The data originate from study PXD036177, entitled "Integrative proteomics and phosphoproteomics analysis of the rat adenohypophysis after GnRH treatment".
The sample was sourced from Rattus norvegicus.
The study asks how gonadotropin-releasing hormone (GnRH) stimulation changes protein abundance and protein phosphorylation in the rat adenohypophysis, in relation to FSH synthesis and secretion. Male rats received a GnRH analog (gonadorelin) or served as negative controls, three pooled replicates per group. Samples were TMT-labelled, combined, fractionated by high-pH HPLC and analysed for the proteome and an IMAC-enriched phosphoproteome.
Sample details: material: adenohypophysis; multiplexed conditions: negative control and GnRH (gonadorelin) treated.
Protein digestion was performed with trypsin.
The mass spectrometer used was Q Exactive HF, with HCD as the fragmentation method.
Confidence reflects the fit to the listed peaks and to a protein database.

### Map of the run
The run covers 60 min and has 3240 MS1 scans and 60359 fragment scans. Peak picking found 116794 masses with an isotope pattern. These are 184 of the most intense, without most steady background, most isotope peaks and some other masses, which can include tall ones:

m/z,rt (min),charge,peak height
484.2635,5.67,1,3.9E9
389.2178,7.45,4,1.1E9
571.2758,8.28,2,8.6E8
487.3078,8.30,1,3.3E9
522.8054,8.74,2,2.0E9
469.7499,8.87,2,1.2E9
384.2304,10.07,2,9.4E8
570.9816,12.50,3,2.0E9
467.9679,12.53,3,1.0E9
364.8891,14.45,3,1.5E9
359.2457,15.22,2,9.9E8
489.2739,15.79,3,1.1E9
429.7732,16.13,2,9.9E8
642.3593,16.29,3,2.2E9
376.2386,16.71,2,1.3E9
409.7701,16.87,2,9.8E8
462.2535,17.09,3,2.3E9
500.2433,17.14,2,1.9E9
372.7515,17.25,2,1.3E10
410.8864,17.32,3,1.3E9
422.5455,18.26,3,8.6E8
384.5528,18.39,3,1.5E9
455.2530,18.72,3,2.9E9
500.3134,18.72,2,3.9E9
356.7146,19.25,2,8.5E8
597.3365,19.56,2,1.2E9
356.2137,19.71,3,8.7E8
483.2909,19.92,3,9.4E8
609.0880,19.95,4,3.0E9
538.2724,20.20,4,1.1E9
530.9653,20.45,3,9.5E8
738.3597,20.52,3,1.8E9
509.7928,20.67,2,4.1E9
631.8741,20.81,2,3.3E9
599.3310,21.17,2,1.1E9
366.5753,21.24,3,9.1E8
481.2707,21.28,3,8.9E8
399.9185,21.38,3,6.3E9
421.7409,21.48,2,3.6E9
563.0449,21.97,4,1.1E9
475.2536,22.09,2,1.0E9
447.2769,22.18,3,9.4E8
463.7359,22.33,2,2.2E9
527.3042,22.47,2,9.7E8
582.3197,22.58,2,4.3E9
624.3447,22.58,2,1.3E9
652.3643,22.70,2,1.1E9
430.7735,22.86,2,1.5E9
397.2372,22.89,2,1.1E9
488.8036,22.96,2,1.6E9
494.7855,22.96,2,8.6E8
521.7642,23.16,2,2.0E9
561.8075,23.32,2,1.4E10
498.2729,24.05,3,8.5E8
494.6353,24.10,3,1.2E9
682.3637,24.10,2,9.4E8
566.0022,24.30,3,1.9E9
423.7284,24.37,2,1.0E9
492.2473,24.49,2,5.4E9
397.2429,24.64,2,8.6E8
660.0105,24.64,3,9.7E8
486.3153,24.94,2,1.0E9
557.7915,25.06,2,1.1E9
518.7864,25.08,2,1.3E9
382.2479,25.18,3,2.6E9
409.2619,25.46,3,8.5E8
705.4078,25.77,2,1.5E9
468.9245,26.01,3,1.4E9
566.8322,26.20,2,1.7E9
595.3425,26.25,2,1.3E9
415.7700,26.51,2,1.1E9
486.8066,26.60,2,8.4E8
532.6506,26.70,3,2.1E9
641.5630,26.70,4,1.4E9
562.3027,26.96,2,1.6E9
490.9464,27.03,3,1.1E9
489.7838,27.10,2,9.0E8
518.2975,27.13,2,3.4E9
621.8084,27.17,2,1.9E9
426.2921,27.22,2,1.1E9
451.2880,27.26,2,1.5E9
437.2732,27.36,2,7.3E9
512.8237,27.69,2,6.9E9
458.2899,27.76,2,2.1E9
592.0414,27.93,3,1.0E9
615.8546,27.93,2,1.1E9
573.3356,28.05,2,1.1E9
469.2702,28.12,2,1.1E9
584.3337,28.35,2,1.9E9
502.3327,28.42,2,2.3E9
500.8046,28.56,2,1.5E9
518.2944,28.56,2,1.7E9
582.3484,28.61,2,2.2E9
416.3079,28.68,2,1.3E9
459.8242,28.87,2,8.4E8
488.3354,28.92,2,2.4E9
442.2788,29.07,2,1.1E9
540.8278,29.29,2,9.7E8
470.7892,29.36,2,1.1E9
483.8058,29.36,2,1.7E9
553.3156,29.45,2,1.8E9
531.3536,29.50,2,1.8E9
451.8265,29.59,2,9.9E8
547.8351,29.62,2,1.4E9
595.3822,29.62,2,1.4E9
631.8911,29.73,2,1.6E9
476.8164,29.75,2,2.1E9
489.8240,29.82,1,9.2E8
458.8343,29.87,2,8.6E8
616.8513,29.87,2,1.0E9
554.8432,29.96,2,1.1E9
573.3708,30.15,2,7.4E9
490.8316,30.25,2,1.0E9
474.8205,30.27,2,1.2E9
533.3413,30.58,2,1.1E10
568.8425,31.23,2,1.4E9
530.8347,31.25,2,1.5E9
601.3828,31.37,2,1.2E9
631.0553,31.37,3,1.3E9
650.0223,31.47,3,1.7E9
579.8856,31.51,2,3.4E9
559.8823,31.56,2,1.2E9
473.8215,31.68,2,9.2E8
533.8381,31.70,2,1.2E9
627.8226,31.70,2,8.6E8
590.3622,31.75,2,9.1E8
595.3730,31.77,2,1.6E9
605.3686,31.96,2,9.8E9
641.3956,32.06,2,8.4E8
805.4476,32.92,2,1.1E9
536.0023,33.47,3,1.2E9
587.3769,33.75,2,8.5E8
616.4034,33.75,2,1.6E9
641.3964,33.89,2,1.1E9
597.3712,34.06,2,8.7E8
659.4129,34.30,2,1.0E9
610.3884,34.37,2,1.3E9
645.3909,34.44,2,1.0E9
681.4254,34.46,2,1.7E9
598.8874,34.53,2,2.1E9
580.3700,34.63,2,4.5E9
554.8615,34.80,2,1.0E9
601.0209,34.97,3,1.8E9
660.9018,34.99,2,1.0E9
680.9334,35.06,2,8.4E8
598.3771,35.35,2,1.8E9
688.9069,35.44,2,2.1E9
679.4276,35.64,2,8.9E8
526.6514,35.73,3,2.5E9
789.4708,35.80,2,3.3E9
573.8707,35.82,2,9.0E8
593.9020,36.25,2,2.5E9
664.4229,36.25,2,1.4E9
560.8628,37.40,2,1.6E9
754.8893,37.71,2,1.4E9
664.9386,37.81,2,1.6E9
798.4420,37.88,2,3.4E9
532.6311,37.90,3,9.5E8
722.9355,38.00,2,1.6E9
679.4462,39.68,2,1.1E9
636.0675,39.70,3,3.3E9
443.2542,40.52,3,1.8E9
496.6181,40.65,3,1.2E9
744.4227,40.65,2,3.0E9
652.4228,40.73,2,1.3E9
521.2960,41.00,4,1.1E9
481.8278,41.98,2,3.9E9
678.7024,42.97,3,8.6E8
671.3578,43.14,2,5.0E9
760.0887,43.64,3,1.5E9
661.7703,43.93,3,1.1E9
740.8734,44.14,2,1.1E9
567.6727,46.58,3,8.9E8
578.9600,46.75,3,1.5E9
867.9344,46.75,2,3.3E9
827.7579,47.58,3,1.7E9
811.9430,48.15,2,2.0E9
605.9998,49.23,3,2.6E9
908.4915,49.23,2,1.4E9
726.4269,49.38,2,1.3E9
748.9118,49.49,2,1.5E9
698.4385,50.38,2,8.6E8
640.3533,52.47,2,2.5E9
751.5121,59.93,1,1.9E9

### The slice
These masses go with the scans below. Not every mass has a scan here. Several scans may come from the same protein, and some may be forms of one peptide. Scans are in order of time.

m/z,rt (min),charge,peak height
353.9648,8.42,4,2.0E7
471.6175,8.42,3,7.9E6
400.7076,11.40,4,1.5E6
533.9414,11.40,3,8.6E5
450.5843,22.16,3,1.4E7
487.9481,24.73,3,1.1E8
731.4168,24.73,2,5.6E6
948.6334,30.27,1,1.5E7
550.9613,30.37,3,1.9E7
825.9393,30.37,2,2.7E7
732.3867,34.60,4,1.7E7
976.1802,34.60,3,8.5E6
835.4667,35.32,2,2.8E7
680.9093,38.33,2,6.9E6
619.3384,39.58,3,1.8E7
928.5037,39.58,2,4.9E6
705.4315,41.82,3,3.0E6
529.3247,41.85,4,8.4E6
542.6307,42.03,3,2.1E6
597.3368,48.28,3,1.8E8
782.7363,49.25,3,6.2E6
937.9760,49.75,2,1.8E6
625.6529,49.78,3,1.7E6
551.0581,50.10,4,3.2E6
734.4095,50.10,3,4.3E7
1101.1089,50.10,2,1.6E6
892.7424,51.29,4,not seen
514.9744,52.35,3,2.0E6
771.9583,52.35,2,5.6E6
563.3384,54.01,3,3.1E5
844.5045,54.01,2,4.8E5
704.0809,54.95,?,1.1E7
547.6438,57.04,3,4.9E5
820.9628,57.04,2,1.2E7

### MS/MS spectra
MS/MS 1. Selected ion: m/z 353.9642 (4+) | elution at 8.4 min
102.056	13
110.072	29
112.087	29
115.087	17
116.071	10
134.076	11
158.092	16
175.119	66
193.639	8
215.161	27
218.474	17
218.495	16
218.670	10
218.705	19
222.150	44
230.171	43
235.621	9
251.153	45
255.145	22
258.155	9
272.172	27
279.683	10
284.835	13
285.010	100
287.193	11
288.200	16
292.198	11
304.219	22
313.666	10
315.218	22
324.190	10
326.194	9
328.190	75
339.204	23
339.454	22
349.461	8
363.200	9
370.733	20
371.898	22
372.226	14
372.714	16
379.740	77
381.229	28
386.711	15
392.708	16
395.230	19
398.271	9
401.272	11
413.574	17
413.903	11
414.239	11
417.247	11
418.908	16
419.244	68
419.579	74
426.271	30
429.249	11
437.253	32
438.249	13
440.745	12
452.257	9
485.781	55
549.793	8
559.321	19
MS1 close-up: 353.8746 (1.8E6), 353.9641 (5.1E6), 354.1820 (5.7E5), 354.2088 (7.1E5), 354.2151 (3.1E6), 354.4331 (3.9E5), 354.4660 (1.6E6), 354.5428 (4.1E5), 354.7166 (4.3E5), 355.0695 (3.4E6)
Assignments: 102.056: imm E; 112.087: imm R-NH3; 158.092: y1-NH3+; 175.119: y1+; 222.150: b2++; 230.171: whole tag; 255.145: y2-NH3+; 272.172: y2+; 287.193: b1+; 315.218: y3++; 324.190: y6+++; 328.190: b4++; 349.461: parent-H2O++++; 370.733: y4-H2O++; 379.740: y4++; 381.229: b6+++; 392.708: b5++; 426.271: b2-NH3+; 437.253: y5++; 485.781: y6++
Interpretation: (tmt)-GRPDEK(tmt)PR
Reliability: near certain, 99%

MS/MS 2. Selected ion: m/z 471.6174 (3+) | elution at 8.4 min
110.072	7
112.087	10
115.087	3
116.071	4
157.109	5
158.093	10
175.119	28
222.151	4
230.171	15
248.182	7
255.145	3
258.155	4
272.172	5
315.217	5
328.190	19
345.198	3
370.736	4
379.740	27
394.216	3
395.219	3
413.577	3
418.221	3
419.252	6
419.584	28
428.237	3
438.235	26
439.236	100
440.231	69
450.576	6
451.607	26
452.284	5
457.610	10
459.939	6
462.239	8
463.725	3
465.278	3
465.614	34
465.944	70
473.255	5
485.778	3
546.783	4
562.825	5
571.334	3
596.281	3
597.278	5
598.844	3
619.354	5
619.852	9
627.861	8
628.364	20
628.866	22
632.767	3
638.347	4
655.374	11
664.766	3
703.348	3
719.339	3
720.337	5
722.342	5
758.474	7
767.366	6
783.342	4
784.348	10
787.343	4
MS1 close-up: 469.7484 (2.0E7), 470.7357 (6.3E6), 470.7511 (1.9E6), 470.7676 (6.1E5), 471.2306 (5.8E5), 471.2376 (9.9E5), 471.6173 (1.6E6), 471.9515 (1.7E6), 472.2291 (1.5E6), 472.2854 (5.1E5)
Same neutral mass as scan 1, in a different charge state and at about the same time. Recurring here: that scan's b2++, b4++, y1+, y2+, y3++, y4++ and y6++.
Assignments: 112.087: imm R-NH3; 157.109: y1-H2O+; 158.093: y1-NH3+; 175.119: y1+; 222.151: b2++; 230.171: whole tag; 255.145: y2-NH3+; 272.172: y2+; 315.217: y3++; 328.190: b4++; 370.736: y4-H2O++; 379.740: y4++; 465.614: parent-H2O+++; 465.944: parent-NH3+++; 485.778: y6++; 562.825: b6-NH3++; 571.334: b6++; 638.347: b4-NH3+; 655.374: b4+; 758.474: y4+
Interpretation: (tmt)-GRPDEK(tmt)PR
Reliability: near certain, 99%

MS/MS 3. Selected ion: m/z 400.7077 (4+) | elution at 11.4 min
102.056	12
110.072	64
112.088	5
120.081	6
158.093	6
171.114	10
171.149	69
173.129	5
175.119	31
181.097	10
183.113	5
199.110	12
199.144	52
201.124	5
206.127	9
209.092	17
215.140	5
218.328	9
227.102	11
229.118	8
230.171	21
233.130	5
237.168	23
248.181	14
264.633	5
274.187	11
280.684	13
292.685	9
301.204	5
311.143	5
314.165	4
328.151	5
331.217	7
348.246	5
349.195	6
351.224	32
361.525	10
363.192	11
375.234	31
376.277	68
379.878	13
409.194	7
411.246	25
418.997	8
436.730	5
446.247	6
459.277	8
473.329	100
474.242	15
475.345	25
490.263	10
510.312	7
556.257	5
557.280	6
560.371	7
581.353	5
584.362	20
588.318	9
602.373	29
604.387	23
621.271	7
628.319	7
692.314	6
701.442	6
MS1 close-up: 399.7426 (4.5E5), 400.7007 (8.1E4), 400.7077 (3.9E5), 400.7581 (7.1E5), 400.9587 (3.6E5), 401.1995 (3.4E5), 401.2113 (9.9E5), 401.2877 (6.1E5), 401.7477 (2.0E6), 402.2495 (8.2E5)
Assignments: 102.056: imm E; 110.072: imm H; 112.088: imm R-NH3; 120.081: imm F; 158.093: y1-NH3+; 175.119: y1+; 230.171: whole tag; 274.187: y2+; 314.165: y5++; 331.217: b1+; 363.192: b4++; 375.234: y3+; 409.194: b8+++; 436.730: b5++; 459.277: b2+; 490.263: y4+; 588.318: b3+
Interpretation: (tmt)-TQEHFTHN(deam)TVR
Reliability: near certain, 99%

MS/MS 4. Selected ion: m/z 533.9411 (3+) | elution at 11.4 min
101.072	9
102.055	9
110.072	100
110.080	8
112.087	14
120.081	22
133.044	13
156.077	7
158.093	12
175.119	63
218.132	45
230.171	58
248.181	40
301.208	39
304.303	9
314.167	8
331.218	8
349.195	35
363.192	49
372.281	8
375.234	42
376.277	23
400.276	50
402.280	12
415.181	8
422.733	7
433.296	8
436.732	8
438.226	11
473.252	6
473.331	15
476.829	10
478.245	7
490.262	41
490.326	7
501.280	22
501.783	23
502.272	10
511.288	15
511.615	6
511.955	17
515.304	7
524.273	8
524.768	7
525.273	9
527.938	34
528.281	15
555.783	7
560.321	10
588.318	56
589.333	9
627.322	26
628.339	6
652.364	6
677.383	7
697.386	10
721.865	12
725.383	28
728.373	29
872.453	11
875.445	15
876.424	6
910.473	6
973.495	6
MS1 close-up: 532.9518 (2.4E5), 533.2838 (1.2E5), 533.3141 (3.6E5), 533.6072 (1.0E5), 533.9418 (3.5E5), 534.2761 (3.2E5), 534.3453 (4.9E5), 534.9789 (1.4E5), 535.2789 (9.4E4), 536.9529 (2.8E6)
Same neutral mass as scan 3, in a different charge state and at about the same time. The peaks in common include scan 3's b1+, b3+, b4++, b5++, y1+, y3+, y4+ and y5++.
Assignments: 101.072: imm Q; 102.055: imm E; 110.072: imm H; 112.087: imm R-NH3; 120.081: imm F; 158.093: y1-NH3+; 175.119: y1+; 230.171: whole tag; 314.167: y5++; 331.218: b1+; 363.192: b4++; 375.234: y3+; 436.732: b5++; 438.226: y7++; 478.245: b6-H2O++; 490.262: y4+; 527.938: parent-H2O+++; 555.783: b7++; 560.321: a3+; 588.318: b3+; 627.322: y5+; 697.386: a4+; 725.383: b4+; 728.373: y6+; 872.453: b5+; 875.445: y7+; 973.495: b6+
Interpretation: (tmt)-TQEHFTHN(deam)TVR
Reliability: near certain, 99%

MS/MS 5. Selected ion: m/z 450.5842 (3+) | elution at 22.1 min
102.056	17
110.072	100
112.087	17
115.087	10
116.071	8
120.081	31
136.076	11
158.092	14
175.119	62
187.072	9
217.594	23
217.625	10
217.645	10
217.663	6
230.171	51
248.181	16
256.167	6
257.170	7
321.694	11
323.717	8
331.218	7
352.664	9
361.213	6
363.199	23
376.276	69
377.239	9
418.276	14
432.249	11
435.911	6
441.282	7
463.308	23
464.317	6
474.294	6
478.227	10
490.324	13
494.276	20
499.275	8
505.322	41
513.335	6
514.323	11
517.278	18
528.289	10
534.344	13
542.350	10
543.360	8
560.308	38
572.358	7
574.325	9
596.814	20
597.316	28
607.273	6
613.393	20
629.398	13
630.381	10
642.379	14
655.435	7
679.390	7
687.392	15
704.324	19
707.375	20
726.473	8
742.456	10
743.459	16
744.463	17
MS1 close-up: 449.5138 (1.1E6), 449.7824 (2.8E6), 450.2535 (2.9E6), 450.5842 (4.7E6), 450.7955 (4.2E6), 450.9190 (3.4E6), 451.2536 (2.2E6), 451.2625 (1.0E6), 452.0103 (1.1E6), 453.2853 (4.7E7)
Assignments: 102.056: imm E; 112.087: imm R-NH3; 120.081: imm F; 158.092: y1-NH3+; 175.119: y1+; 230.171: whole tag; 323.717: b3++; 352.664: y6++; 363.199: y3+; 377.239: b1+; 478.227: y4+; 490.324: b2+; 494.276: b6++; 607.273: y5+; 629.398: b3-NH3+; 704.324: y6+
Interpretation: (tmt)-FLRPEDSTR
Reliability: near certain, 99%

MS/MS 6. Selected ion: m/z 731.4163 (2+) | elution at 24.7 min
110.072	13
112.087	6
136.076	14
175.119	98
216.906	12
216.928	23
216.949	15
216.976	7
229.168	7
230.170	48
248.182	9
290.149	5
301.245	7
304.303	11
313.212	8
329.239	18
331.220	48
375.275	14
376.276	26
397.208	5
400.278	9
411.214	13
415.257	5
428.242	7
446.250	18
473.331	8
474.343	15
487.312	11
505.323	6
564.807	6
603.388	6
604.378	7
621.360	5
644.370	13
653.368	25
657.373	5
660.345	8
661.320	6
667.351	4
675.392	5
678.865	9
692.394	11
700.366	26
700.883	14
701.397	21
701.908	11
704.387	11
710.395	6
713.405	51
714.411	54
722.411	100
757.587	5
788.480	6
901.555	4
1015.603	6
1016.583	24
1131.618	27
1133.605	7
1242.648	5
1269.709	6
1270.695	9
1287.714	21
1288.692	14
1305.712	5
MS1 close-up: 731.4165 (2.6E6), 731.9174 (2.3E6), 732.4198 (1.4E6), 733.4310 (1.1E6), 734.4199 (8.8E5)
Assignments: 112.087: imm R-NH3; 175.119: y1+; 230.170: whole tag; 301.245: a1+; 313.212: y2-H2O+; 329.239: b1+; 331.220: y2+; 400.278: b2+; 415.257: int(STLL); 428.242: y3-H2O+; 446.250: y3+; 487.312: b3+; 644.370: b10++; 657.373: b5-H2O+; 675.392: b5+; 722.411: parent-H2O++; 788.480: b6+; 901.555: b7+; 1016.583: b8+; 1131.618: b9+; 1133.605: y10+; 1269.709: b10-H2O+; 1270.695: b10-NH3+; 1287.714: b10+
Interpretation: (tmt)-VASSTLLDDRR
Reliability: near certain, 99%

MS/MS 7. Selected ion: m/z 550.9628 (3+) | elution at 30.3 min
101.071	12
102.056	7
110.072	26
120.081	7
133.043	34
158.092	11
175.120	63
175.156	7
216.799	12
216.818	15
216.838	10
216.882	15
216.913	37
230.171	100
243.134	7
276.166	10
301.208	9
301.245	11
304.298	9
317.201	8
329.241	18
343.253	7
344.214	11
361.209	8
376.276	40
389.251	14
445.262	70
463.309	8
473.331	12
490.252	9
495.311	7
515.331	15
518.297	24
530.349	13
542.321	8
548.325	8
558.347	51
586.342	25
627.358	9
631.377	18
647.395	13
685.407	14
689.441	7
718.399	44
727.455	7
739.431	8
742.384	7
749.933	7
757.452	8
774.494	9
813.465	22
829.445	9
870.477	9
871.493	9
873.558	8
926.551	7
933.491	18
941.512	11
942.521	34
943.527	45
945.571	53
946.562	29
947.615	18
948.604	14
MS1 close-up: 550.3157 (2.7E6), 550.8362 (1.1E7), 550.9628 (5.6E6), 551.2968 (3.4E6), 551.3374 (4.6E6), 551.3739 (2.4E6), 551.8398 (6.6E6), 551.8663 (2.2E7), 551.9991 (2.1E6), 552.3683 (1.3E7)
Assignments: 101.071: imm Q; 102.056: imm E; 133.043: imm C(cam); 158.092: y1-NH3+; 175.120: y1+; 230.171: whole tag; 276.166: y2+; 317.201: b1+; 389.251: y3+; 445.262: b2+; 518.297: y4+; 530.349: a3+; 558.347: b3+; 631.377: y5+; 718.399: y6+; 829.445: y7-NH3+; 933.491: y8+
Interpretation: (tmt)-SQLC(cam)SQSLEITR
Reliability: near certain, 99%

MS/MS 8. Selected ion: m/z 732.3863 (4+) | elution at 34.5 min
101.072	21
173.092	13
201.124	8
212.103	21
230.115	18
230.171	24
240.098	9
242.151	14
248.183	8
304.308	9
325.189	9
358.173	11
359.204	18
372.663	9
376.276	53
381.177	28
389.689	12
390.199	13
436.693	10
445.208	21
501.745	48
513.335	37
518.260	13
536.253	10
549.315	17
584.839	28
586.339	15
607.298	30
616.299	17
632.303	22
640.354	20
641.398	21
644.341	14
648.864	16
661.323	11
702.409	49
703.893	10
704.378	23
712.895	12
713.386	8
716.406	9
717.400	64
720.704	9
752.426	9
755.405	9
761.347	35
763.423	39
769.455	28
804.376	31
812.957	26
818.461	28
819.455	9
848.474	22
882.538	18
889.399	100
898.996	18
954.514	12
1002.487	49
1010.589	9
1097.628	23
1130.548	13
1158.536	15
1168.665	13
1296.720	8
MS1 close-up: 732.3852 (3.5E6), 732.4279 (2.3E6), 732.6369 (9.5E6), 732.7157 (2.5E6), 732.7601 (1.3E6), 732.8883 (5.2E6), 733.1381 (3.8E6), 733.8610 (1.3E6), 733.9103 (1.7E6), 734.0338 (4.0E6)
Assignments: 101.072: imm Q; 173.092: int(TA); 201.124: int(VT); 212.103: int(QT-H2O); 230.115: int(QT); 230.171: whole tag; 242.151: int(QL); 358.173: int(TQQ); 376.276: y1+; 390.199: b1+; 513.335: y2+; 518.260: b2+; 549.315: y7++; 584.839: y8++; 632.303: b3+; 640.354: y9-NH3++; 641.398: y3+; 648.864: y9++; 703.893: y10-H2O++; 704.378: y10-NH3++; 712.895: y10++; 752.426: y4-NH3+; 761.347: b4+; 763.423: y11++; 769.455: y4+; 812.957: y12++; 848.474: y13++; 882.538: y5+; 889.399: b5+; 898.996: y14++; 954.514: y15-NH3++; 1002.487: b6+; 1010.589: y6+; 1097.628: y7+; 1130.548: b7+; 1168.665: y8+; 1296.720: y9+
Interpretation: (tmt)-C(cam)QNEQLQTAVTQQASQIQQHK(tmt)
Reliability: near certain, 99%

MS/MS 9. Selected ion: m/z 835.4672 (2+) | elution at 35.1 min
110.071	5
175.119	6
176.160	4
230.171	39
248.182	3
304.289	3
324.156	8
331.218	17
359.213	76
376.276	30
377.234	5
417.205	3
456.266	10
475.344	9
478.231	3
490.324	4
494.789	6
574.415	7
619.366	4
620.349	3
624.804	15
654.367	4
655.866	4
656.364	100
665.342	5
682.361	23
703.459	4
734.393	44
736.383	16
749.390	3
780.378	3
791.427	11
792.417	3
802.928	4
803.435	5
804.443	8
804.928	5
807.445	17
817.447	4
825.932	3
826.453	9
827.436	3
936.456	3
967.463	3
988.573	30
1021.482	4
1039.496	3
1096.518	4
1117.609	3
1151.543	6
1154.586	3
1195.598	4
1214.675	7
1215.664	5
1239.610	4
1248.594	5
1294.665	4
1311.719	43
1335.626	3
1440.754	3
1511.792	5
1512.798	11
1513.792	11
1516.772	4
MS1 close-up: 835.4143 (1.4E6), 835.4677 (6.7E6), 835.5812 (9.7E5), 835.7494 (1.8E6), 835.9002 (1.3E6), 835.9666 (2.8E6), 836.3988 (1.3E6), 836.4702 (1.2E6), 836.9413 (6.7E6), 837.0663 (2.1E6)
Assignments: 230.171: whole tag; 324.156: int(PPE); 331.218: a1+; 359.213: b1+; 376.276: y1+; 456.266: b2+; 475.344: y2+; 478.231: int(PPEPG); 494.789: y7++; 574.415: y3+; 654.367: a4+; 656.364: y10++; 682.361: b4+; 703.459: y4+; 826.453: parent-H2O++; 988.573: y7+; 1096.518: b8+; 1117.609: y8+; 1195.598: b9+; 1214.675: y9+; 1294.665: b10+; 1311.719: y10+
Interpretation: (tmt)-EPPEPGMEVVK(tmt)
Reliability: near certain, 99%

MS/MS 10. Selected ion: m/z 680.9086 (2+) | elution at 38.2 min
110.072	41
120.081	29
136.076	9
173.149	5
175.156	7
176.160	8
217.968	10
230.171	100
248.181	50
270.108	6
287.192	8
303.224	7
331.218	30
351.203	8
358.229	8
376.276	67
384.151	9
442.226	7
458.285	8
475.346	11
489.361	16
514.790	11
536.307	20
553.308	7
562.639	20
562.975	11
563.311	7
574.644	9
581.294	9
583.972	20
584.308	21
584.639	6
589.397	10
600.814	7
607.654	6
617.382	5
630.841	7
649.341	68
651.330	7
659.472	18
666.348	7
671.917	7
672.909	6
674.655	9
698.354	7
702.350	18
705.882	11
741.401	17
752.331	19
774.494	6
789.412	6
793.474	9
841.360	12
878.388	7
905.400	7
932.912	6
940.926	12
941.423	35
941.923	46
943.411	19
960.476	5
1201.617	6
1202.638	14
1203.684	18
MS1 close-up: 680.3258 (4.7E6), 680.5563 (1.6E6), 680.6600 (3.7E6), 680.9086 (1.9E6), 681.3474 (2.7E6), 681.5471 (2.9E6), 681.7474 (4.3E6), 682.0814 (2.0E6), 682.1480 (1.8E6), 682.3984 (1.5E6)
Assignments: 230.171: whole tag; 376.276: y1+; 458.285: b2+; 489.361: y2+; 659.472: y4+; 702.350: b4+; 774.494: y5+
Interpretation: (tmt)-VEEDVALK(tmt)
Reliability: very likely, 90%

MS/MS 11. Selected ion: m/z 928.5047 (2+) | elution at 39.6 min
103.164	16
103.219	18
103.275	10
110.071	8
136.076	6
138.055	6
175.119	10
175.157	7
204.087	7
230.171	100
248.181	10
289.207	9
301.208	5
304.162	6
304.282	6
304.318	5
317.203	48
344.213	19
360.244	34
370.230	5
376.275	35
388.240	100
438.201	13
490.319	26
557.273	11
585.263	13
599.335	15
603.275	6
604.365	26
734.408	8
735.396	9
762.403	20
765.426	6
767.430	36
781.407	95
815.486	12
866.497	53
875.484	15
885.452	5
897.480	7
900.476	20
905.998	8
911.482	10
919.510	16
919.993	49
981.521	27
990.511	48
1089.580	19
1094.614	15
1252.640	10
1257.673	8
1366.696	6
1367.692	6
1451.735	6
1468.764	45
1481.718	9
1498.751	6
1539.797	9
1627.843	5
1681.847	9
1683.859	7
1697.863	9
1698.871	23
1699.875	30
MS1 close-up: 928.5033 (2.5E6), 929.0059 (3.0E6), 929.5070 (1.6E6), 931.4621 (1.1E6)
Assignments: 136.076: imm Y; 230.171: whole tag; 289.207: a1+; 317.203: b1+; 360.244: a2+; 370.230: b2-H2O+; 376.275: y1+; 388.240: b2+; 490.319: y2+; 599.335: b4+; 603.275: int(PNYLD); 604.365: y3+; 734.408: a5+; 762.403: b5+; 767.430: y4+; 866.497: y5+; 875.484: b6+; 919.510: parent-H2O++; 919.993: parent-NH3++; 981.521: y6+; 990.511: b7+; 1089.580: b8+; 1094.614: y7+; 1252.640: b9+; 1257.673: y8+; 1366.696: b10+; 1367.692: b10+ 13C; 1451.735: y10-NH3+; 1468.764: y10+; 1539.797: y11+
Interpretation: (tmt)-SAPNYLDVYNNK(tmt)
Reliability: near certain, 99%

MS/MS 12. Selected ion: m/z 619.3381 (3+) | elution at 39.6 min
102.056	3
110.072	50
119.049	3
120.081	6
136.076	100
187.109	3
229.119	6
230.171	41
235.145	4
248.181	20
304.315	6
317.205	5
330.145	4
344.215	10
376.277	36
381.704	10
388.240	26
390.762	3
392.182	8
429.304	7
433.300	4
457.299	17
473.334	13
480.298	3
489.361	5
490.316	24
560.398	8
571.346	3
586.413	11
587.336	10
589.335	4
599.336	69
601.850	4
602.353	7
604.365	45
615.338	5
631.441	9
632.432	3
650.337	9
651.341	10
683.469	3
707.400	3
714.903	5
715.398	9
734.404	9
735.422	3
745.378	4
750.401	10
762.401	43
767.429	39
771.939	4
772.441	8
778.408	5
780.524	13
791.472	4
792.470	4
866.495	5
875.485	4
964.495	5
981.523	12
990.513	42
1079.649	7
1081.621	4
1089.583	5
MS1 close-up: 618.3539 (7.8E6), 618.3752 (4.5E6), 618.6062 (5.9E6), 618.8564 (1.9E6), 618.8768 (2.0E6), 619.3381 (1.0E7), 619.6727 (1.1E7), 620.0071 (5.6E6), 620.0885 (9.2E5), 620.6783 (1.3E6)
The same neutral mass as scan 11, at another charge and at about the same time. Recurring here: that scan's b7+, b8+, y1+, y2+, y3+, y4+, y5+ and y6+.
Assignments: 136.076: imm Y; 229.119: int(LD); 230.171: whole tag; 317.205: b1+; 376.277: y1+; 388.240: b2+; 392.182: int(YLD); 457.299: a3+; 490.316: y2+; 571.346: a4+; 587.336: y3-NH3+; 599.336: b4+; 604.365: y3+; 734.404: a5+; 745.378: b5-NH3+; 750.401: y4-NH3+; 762.401: b5+; 767.429: y4+; 866.495: y5+; 875.485: b6+; 964.495: y6-NH3+; 981.523: y6+; 990.513: b7+; 1089.583: b8+
Interpretation: (tmt)-SAPNYLDVYNNK(tmt)
Reliability: near certain, 99%

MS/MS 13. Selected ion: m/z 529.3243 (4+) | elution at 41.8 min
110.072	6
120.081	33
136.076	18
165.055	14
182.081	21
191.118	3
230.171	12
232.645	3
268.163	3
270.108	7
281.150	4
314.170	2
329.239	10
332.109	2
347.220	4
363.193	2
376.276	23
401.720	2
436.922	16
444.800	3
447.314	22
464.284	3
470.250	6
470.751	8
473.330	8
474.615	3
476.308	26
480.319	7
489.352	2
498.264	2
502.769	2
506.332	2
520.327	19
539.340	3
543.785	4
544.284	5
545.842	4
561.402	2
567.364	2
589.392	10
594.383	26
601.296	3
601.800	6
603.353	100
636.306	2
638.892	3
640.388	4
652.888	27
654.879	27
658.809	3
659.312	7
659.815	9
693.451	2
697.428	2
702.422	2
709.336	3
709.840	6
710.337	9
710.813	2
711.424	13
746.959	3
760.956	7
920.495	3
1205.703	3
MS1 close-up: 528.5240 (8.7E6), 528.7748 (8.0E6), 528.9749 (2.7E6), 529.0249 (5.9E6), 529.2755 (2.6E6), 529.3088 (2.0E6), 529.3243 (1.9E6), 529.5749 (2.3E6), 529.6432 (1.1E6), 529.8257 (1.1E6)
Assignments: 110.072: imm H; 120.081: imm F; 230.171: whole tag; 232.645: b2++; 268.163: b3++; 270.108: int(PGD); 347.220: b5+++; 376.276: y1+; 436.922: b8+++; 447.314: y2+; 464.284: b2+; 474.615: b9+++; 520.327: b5++; 594.383: y3+; 654.879: b8++; 693.451: y4+; 702.422: b9-H2O++; 711.424: b9++; 760.956: b10++
Interpretation: (tmt)-PHAFK(tmt)PGDLVFAK(tmt)
Reliability: near certain, 99%

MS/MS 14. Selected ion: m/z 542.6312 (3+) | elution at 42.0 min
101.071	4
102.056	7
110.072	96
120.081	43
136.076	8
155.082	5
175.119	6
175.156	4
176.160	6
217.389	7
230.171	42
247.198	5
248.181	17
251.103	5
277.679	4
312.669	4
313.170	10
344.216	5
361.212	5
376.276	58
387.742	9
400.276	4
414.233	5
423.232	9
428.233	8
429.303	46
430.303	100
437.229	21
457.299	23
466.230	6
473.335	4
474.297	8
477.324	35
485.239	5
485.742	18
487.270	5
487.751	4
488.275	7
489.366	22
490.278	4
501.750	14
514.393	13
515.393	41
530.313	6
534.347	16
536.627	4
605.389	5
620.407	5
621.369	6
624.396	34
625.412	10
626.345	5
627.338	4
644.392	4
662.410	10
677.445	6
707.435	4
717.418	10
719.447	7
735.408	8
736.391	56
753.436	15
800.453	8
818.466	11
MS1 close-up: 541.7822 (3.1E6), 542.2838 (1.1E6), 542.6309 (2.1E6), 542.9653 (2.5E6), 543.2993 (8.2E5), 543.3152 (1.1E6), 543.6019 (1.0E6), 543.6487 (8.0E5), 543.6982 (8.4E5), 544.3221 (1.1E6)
Assignments: 102.056: imm E; 110.072: imm H; 120.081: imm F; 230.171: whole tag; 361.212: b1+; 376.276: y1+; 437.229: b5++; 474.297: b2+; 477.324: y2+; 501.750: b6++; 536.627: parent-H2O+++; 621.369: b3+; 624.396: y3+; 736.391: b4+; 753.436: y4+
Interpretation: (tmt)-MIFDHEFTK(tmt)
Reliability: near certain, 99%

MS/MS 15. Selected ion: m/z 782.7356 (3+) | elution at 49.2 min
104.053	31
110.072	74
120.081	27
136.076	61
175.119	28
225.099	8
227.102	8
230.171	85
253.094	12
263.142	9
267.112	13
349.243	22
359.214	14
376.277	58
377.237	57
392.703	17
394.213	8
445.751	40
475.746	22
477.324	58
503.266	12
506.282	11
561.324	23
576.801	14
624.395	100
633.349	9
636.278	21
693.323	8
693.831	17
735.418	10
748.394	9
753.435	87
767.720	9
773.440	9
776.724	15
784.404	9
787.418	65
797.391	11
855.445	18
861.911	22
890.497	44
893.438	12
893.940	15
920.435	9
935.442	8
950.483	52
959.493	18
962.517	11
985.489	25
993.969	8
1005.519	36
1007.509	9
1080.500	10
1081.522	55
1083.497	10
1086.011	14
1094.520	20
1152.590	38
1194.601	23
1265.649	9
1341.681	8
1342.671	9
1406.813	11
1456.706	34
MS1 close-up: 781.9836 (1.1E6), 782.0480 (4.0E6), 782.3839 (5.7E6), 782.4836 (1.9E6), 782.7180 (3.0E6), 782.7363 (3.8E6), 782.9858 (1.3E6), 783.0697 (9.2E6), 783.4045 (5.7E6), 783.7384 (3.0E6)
Against scan 14, the neutral mass is about 720.31 Da heavier. Recurring here: that scan's y1+, y2+, y3+ and y4+. Moved by the same mass, divided by the ion's charge: that scan's b1+ to 1081.522 (b7+ here), b2+ to 1194.601 (b8+ here), b3+ to 1341.681 (b9+ here), b4+ to 1456.706 (b10+ here), b5++ to 797.391 (b11++ here).
Assignments: 104.053: imm M; 110.072: imm H; 120.081: imm F; 136.076: imm Y; 225.099: int(DH-CO); 227.102: int(PE); 230.171: whole tag; 253.094: int(DH); 267.112: int(HE); 349.243: a1+; 376.277: y1+; 377.237: b1+; 445.751: y5++; 477.324: y2+; 503.266: y6++; 561.324: b3+; 576.801: y7++; 624.395: y3+; 633.349: y8++; 735.418: y4-H2O+; 753.435: y4+; 776.724: parent-H2O+++; 787.418: b5+; 797.391: b11++; 861.911: b12++; 890.497: y5+; 893.438: y12++; 893.940: y12++ 13C; 935.442: b13++; 950.483: b6+; 985.489: y14++; 1005.519: y6+; 1081.522: b7+; 1152.590: y7+; 1194.601: b8+; 1341.681: b9+; 1456.706: b10+
Interpretation: (tmt)-FPSPEYMIFDHEFTK(tmt)
Reliability: near certain, 99%

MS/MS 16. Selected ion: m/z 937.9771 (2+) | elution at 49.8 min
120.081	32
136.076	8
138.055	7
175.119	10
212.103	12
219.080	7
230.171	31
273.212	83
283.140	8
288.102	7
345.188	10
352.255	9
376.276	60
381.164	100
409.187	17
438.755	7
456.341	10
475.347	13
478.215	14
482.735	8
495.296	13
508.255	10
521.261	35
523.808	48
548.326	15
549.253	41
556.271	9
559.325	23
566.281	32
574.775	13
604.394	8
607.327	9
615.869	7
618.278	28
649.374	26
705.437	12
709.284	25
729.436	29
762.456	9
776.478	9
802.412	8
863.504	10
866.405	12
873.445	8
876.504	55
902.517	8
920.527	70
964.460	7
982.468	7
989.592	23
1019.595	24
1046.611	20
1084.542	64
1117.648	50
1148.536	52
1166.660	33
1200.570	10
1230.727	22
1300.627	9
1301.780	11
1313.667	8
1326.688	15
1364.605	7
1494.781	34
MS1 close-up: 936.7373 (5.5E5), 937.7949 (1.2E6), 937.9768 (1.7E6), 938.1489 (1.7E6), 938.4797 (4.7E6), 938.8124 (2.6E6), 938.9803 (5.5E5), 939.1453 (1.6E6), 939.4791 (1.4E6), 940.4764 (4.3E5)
Assignments: 120.081: imm F; 230.171: whole tag; 376.276: y1+; 381.164: b1+; 478.215: b2+; 521.261: a3+; 548.326: y3+; 549.253: b3+; 649.374: y4+; 709.284: b4+; 762.456: y5+; 863.504: y6+; 902.517: y7-H2O+; 920.527: y7+; 1019.595: y8+; 1166.660: y9+; 1326.688: y10+; 1494.781: y12+
Interpretation: (tmt)-C(triox)PAC(cam)FVGTITGDK(tmt)
Reliability: very likely, 90%

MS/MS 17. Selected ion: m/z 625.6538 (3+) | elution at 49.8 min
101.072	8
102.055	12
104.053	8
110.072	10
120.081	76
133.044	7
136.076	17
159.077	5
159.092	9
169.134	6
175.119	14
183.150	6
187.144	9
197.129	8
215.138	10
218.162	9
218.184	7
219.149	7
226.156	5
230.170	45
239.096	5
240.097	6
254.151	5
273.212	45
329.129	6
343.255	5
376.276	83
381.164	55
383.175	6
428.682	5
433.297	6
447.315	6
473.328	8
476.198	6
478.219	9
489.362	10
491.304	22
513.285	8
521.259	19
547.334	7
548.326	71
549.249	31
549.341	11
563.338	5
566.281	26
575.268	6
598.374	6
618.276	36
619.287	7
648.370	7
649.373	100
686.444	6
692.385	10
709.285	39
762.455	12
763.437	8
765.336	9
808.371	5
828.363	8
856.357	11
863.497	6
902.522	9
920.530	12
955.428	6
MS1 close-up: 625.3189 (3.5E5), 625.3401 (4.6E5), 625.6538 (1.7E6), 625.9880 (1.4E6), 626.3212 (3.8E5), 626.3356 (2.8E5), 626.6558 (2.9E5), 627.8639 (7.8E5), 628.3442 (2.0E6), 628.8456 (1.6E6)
Same neutral mass as scan 16, at another charge and at about the same time. Shared peaks include that scan's b3+, b4+, y1+, y3+, y4+, y5+, y6+ and y7+.
Assignments: 120.081: imm F; 133.044: imm C(cam); 159.077: int(GT); 187.144: int(TI-CO); 197.129: int(TI-H2O); 215.138: int(TI); 230.170: whole tag; 329.129: int(PAC(cam)); 376.276: y1+; 381.164: b1+; 476.198: int(PAC(cam)F); 478.219: b2+; 491.304: y2+; 521.259: a3+; 548.326: y3+; 549.249: b3+; 575.268: int(PAC(cam)FV); 649.373: y4+; 709.285: b4+; 762.455: y5+; 828.363: a5+; 856.357: b5+; 863.497: y6+; 902.522: y7-H2O+; 920.530: y7+; 955.428: b6+
Interpretation: (tmt)-C(triox)PAC(cam)FVGTITGDK(tmt)
Reliability: very likely, 90%

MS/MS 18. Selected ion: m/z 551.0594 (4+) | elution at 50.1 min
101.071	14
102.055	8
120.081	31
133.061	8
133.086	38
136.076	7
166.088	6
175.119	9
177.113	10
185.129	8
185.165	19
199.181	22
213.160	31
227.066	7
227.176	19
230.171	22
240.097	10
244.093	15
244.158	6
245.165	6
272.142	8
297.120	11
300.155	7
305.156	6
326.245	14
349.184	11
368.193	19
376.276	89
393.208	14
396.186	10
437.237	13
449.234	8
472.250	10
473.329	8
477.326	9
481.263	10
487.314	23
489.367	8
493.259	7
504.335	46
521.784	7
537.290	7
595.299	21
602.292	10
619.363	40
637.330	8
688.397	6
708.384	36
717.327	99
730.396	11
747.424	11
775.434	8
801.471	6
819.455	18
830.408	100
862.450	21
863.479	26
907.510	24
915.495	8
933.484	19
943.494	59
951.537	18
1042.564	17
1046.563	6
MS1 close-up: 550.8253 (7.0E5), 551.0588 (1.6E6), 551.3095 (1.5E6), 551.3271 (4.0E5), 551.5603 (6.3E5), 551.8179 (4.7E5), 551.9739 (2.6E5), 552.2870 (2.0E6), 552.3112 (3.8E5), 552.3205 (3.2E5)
Assignments: 101.071: imm Q; 102.055: imm E; 185.129: int(LA); 185.165: int(LV-CO); 199.181: int(LL-CO); 213.160: int(LV); 227.176: int(LL); 230.171: whole tag; 244.093: int(QD); 244.158: y2-NH3++; 300.155: int(LAD); 326.245: int(LLV); 376.276: y1+; 504.335: y2+; 619.363: y3+; 717.327: b4+; 730.396: y4-NH3+; 747.424: y4+; 830.408: b5+; 862.450: y5+; 915.495: a6+; 933.484: y6+; 943.494: b6+; 1042.564: b7+; 1046.563: y7+
Interpretation: (tmt)-EQDDLLVLLADQDQK(tmt)
Reliability: near certain, 99%

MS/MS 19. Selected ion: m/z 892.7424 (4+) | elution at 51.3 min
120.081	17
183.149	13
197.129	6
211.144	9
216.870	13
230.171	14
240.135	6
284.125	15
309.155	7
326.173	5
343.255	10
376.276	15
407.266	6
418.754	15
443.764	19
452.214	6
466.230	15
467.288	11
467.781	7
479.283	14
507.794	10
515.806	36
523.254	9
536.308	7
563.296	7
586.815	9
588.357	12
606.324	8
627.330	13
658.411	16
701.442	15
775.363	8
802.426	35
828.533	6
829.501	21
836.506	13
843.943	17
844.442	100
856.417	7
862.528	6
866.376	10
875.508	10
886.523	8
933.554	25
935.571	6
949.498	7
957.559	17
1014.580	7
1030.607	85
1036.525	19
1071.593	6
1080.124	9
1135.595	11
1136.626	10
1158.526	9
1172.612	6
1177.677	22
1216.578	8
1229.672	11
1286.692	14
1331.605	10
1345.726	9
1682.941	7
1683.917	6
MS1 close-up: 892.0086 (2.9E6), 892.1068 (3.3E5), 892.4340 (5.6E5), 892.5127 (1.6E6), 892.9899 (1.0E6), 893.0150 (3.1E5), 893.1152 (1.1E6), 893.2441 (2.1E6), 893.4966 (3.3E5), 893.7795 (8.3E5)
Assignments: 120.081: imm F; 230.171: whole tag; 240.135: int(PAA); 284.125: int(PGE); 418.754: y8++; 452.214: int(PGEPA); 515.806: y10++; 523.254: int(PGEPAA); 588.357: b4+; 701.442: b5+; 829.501: b6+; 836.506: y8+; 886.523: b7+; 933.554: y9+; 957.559: b8+; 1014.580: b9+; 1030.607: y10+; 1071.593: b10+; 1177.677: y11+; 1229.672: b12+; 1286.692: b13+; 1682.941: b17+
Interpretation: (tmt)-SLSALQGAGGSAGPSVLPGEPAASVFPPPPGPLLSR
Reliability: very likely, 90%

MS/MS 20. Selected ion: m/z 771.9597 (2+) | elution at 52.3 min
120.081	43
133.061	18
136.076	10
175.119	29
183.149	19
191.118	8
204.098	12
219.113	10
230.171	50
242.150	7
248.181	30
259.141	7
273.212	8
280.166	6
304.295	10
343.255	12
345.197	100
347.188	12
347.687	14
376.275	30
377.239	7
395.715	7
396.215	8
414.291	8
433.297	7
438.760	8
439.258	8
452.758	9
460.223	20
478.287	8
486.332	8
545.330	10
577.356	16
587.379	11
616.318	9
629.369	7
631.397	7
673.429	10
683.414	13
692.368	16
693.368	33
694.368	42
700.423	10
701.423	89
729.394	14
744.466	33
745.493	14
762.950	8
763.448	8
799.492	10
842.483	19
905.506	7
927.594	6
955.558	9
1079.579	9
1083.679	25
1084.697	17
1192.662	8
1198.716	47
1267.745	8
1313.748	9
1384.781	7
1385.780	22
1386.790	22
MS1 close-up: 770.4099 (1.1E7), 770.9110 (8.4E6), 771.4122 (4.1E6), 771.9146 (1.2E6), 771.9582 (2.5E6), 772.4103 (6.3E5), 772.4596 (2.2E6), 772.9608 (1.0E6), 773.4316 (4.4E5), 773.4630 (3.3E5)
Assignments: 175.119: y1+; 230.171: whole tag; 259.141: y2-NH3+; 345.197: b1+; 460.223: b2+; 616.318: b4+; 683.414: y6-H2O+; 701.423: y6+; 729.394: b5+; 762.950: parent-H2O++; 763.448: parent-NH3++; 842.483: b6+; 927.594: y8+; 955.558: b7+; 1083.679: y10+; 1198.716: y11+; 1267.745: b10+
Interpretation: (tmt)-N(deam)DGVLLLQALTR
Reliability: near certain, 99%

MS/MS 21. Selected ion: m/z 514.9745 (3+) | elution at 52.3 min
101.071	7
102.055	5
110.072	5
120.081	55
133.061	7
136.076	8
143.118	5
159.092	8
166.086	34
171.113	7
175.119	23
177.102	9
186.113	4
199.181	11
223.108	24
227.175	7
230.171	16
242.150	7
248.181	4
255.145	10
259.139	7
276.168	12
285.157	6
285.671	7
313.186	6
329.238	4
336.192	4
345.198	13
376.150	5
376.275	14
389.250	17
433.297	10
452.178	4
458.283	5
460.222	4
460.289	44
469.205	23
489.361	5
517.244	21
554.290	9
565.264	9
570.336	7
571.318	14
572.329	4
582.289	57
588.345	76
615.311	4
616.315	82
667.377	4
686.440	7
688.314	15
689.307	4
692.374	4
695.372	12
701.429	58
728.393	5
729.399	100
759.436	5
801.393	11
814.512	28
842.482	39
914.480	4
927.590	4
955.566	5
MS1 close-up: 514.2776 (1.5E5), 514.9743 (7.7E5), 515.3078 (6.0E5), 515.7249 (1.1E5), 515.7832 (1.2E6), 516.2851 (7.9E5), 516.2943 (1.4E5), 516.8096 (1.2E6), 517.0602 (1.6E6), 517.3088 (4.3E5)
The same neutral mass as scan 20, at another charge and at about the same time. Recurring here: scan 20's b2+, b4+, b5+, b6+, b7+, y1+, y6+ and y8+.
Assignments: 101.071: imm Q; 175.119: y1+; 199.181: int(LL-CO); 227.175: int(LL); 230.171: whole tag; 242.150: int(LQ); 259.139: y2-NH3+; 276.168: y2+; 285.671: y5-H2O++; 313.186: int(LQA); 345.198: b1+; 389.250: y3+; 460.222: b2+; 460.289: y4+; 517.244: b3+; 570.336: y5-H2O+; 571.318: y5-NH3+; 588.345: y5+; 616.315: b4+; 701.429: y6+; 729.399: b5+; 814.512: y7+; 842.482: b6+; 927.590: y8+; 955.566: b7+
Interpretation: (tmt)-N(deam)DGVLLLQALTR
Reliability: near certain, 99%

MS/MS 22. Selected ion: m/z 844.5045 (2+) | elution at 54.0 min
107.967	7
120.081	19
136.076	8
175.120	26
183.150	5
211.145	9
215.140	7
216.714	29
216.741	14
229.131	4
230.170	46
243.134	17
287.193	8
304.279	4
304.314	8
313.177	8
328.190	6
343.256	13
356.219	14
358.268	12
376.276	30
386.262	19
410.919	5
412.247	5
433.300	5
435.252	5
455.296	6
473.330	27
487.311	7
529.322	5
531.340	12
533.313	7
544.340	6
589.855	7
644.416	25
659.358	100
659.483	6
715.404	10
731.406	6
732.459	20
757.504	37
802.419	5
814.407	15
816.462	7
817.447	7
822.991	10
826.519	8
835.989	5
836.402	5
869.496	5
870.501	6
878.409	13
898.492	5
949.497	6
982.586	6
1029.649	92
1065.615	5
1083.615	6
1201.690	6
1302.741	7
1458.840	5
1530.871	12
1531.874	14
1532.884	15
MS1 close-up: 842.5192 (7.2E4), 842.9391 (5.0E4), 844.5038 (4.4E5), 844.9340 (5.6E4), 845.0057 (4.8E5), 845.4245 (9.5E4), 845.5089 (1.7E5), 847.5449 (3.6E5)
Assignments: 120.081: imm F; 175.120: y1+; 229.131: y2-NH3+; 230.170: whole tag; 287.193: b1+; 358.268: a2+; 386.262: b2+; 487.311: b3+; 659.358: b5+; 835.989: parent-NH3++; 869.496: b7+; 982.586: b8+; 1029.649: y9+; 1065.615: b9-H2O+; 1083.615: b9+; 1201.690: y11+; 1302.741: y12+
Interpretation: (tmt)-GVTGDPLLTLFVAR
Reliability: near certain, 99%

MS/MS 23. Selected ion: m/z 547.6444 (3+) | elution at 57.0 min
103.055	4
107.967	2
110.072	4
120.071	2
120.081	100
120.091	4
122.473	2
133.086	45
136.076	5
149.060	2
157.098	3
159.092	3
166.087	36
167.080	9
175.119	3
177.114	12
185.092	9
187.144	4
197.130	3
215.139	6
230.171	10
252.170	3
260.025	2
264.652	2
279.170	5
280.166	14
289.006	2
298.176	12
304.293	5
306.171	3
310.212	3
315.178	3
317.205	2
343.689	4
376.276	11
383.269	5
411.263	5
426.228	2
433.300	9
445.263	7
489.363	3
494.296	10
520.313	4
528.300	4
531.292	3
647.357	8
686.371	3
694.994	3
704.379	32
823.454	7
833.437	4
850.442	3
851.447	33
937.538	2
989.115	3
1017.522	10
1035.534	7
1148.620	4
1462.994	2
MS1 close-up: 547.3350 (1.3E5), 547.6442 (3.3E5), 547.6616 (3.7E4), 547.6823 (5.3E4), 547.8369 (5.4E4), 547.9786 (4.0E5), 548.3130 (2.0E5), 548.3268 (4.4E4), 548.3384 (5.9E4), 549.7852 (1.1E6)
Assignments: 120.081: imm F; 157.098: int(PS-CO); 166.087: y1+; 167.080: int(PS-H2O); 185.092: int(PS); 187.144: int(IT-CO); 197.130: int(IT-H2O); 215.139: int(IT); 230.171: whole tag; 279.170: y2+; 280.166: int(PSL-H2O); 298.176: int(PSL); 317.205: b1+; 411.263: int(PSLI); 445.263: b2+; 528.300: b3-H2O+; 647.357: b4+; 686.371: b5-H2O+; 704.379: b5+; 823.454: a6+; 833.437: b6-H2O+; 851.447: b6+; 937.538: y8+; 1017.522: b8-H2O+; 1035.534: b8+; 1148.620: b9+
Interpretation: (tmt)-SQTTGFPSLITIF
Reliability: near certain, 99%

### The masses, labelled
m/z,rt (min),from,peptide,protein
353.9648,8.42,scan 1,(tmt)-GRPDEK(tmt)PR,Hdgfl2
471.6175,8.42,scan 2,(tmt)-GRPDEK(tmt)PR,Hdgfl2
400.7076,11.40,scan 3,(tmt)-TQEHFTHN(deam)TVR,Ppp3ca
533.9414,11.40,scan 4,(tmt)-TQEHFTHN(deam)TVR,Ppp3ca
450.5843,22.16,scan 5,(tmt)-FLRPEDSTR,Pfas
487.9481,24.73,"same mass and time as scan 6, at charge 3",(tmt)-VASSTLLDDRR,Uso1
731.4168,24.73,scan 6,(tmt)-VASSTLLDDRR,Uso1
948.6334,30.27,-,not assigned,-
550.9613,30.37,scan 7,(tmt)-SQLC(cam)SQSLEITR,Uso1
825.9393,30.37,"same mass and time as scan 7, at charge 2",(tmt)-SQLC(cam)SQSLEITR,Uso1
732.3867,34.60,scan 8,(tmt)-C(cam)QNEQLQTAVTQQASQIQQHK(tmt),Uso1
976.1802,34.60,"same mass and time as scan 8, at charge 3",(tmt)-C(cam)QNEQLQTAVTQQASQIQQHK(tmt),Uso1
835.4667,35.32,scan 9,(tmt)-EPPEPGMEVVK(tmt),Pfas
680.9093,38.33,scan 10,(tmt)-VEEDVALK(tmt),a variant or close relative of Ppp3ca
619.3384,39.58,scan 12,(tmt)-SAPNYLDVYNNK(tmt),Ppp3ca (or a close relative)
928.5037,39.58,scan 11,(tmt)-SAPNYLDVYNNK(tmt),Ppp3ca (or a close relative)
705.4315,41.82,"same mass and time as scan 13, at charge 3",(tmt)-PHAFK(tmt)PGDLVFAK(tmt),Hdgfl2
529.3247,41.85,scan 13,(tmt)-PHAFK(tmt)PGDLVFAK(tmt),Hdgfl2
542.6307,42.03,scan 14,(tmt)-MIFDHEFTK(tmt),Uso1
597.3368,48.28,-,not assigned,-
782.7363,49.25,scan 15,(tmt)-FPSPEYMIFDHEFTK(tmt),Uso1
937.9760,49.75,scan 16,(tmt)-C(triox)PAC(cam)FVGTITGDK(tmt),Pfas
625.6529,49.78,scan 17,(tmt)-C(triox)PAC(cam)FVGTITGDK(tmt),Pfas
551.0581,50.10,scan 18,(tmt)-EQDDLLVLLADQDQK(tmt),Uso1
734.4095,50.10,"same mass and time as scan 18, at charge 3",(tmt)-EQDDLLVLLADQDQK(tmt),Uso1
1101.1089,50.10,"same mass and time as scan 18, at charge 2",(tmt)-EQDDLLVLLADQDQK(tmt),Uso1
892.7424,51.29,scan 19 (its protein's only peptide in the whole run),(tmt)-SLSALQGAGGSAGPSVLPGEPAASVFPPPPGPLLSR,Nptxr (rests on one peptide)
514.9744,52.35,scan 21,(tmt)-N(deam)DGVLLLQALTR,Uso1
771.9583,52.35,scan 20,(tmt)-N(deam)DGVLLLQALTR,Uso1
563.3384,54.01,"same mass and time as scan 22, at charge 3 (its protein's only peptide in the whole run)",(tmt)-GVTGDPLLTLFVAR,Snrnp35 (rests on one peptide)
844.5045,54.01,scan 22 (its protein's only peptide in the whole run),(tmt)-GVTGDPLLTLFVAR,Snrnp35 (rests on one peptide)
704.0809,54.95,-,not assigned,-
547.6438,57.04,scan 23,(tmt)-SQTTGFPSLITIF,Ppp3ca (or a close relative)
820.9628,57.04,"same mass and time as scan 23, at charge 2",(tmt)-SQTTGFPSLITIF,Ppp3ca (or a close relative)

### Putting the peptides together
- Scans 1, 2 and 13: 2 peptides of Hepatoma-derived growth factor-related protein 2 (Hdgfl2, Q925G1). These scans cover residues 2-14 and 430-437 of its 669 residues.
- Scans 3, 4, 10, 11, 12 and 23: 4 peptides of Protein phosphatase 3 catalytic subunit alpha (Ppp3ca, P63329) or of its close relatives.
- Scans 5, 9, 16 and 17: 3 peptides of Phosphoribosylformylglycinamidine synthase (Pfas, D4AB17). These scans cover residues 283-291, 441-451 and 584-596 of its 1337 residues.
- Scans 6, 7, 8, 14, 15, 18, 20 and 21: 7 peptides of General vesicular transport factor p115 (Uso1, P41542). These scans cover residues 30-40, 184-195, 601-615, 678-698, 799-810 and 905-919 of its 959 residues.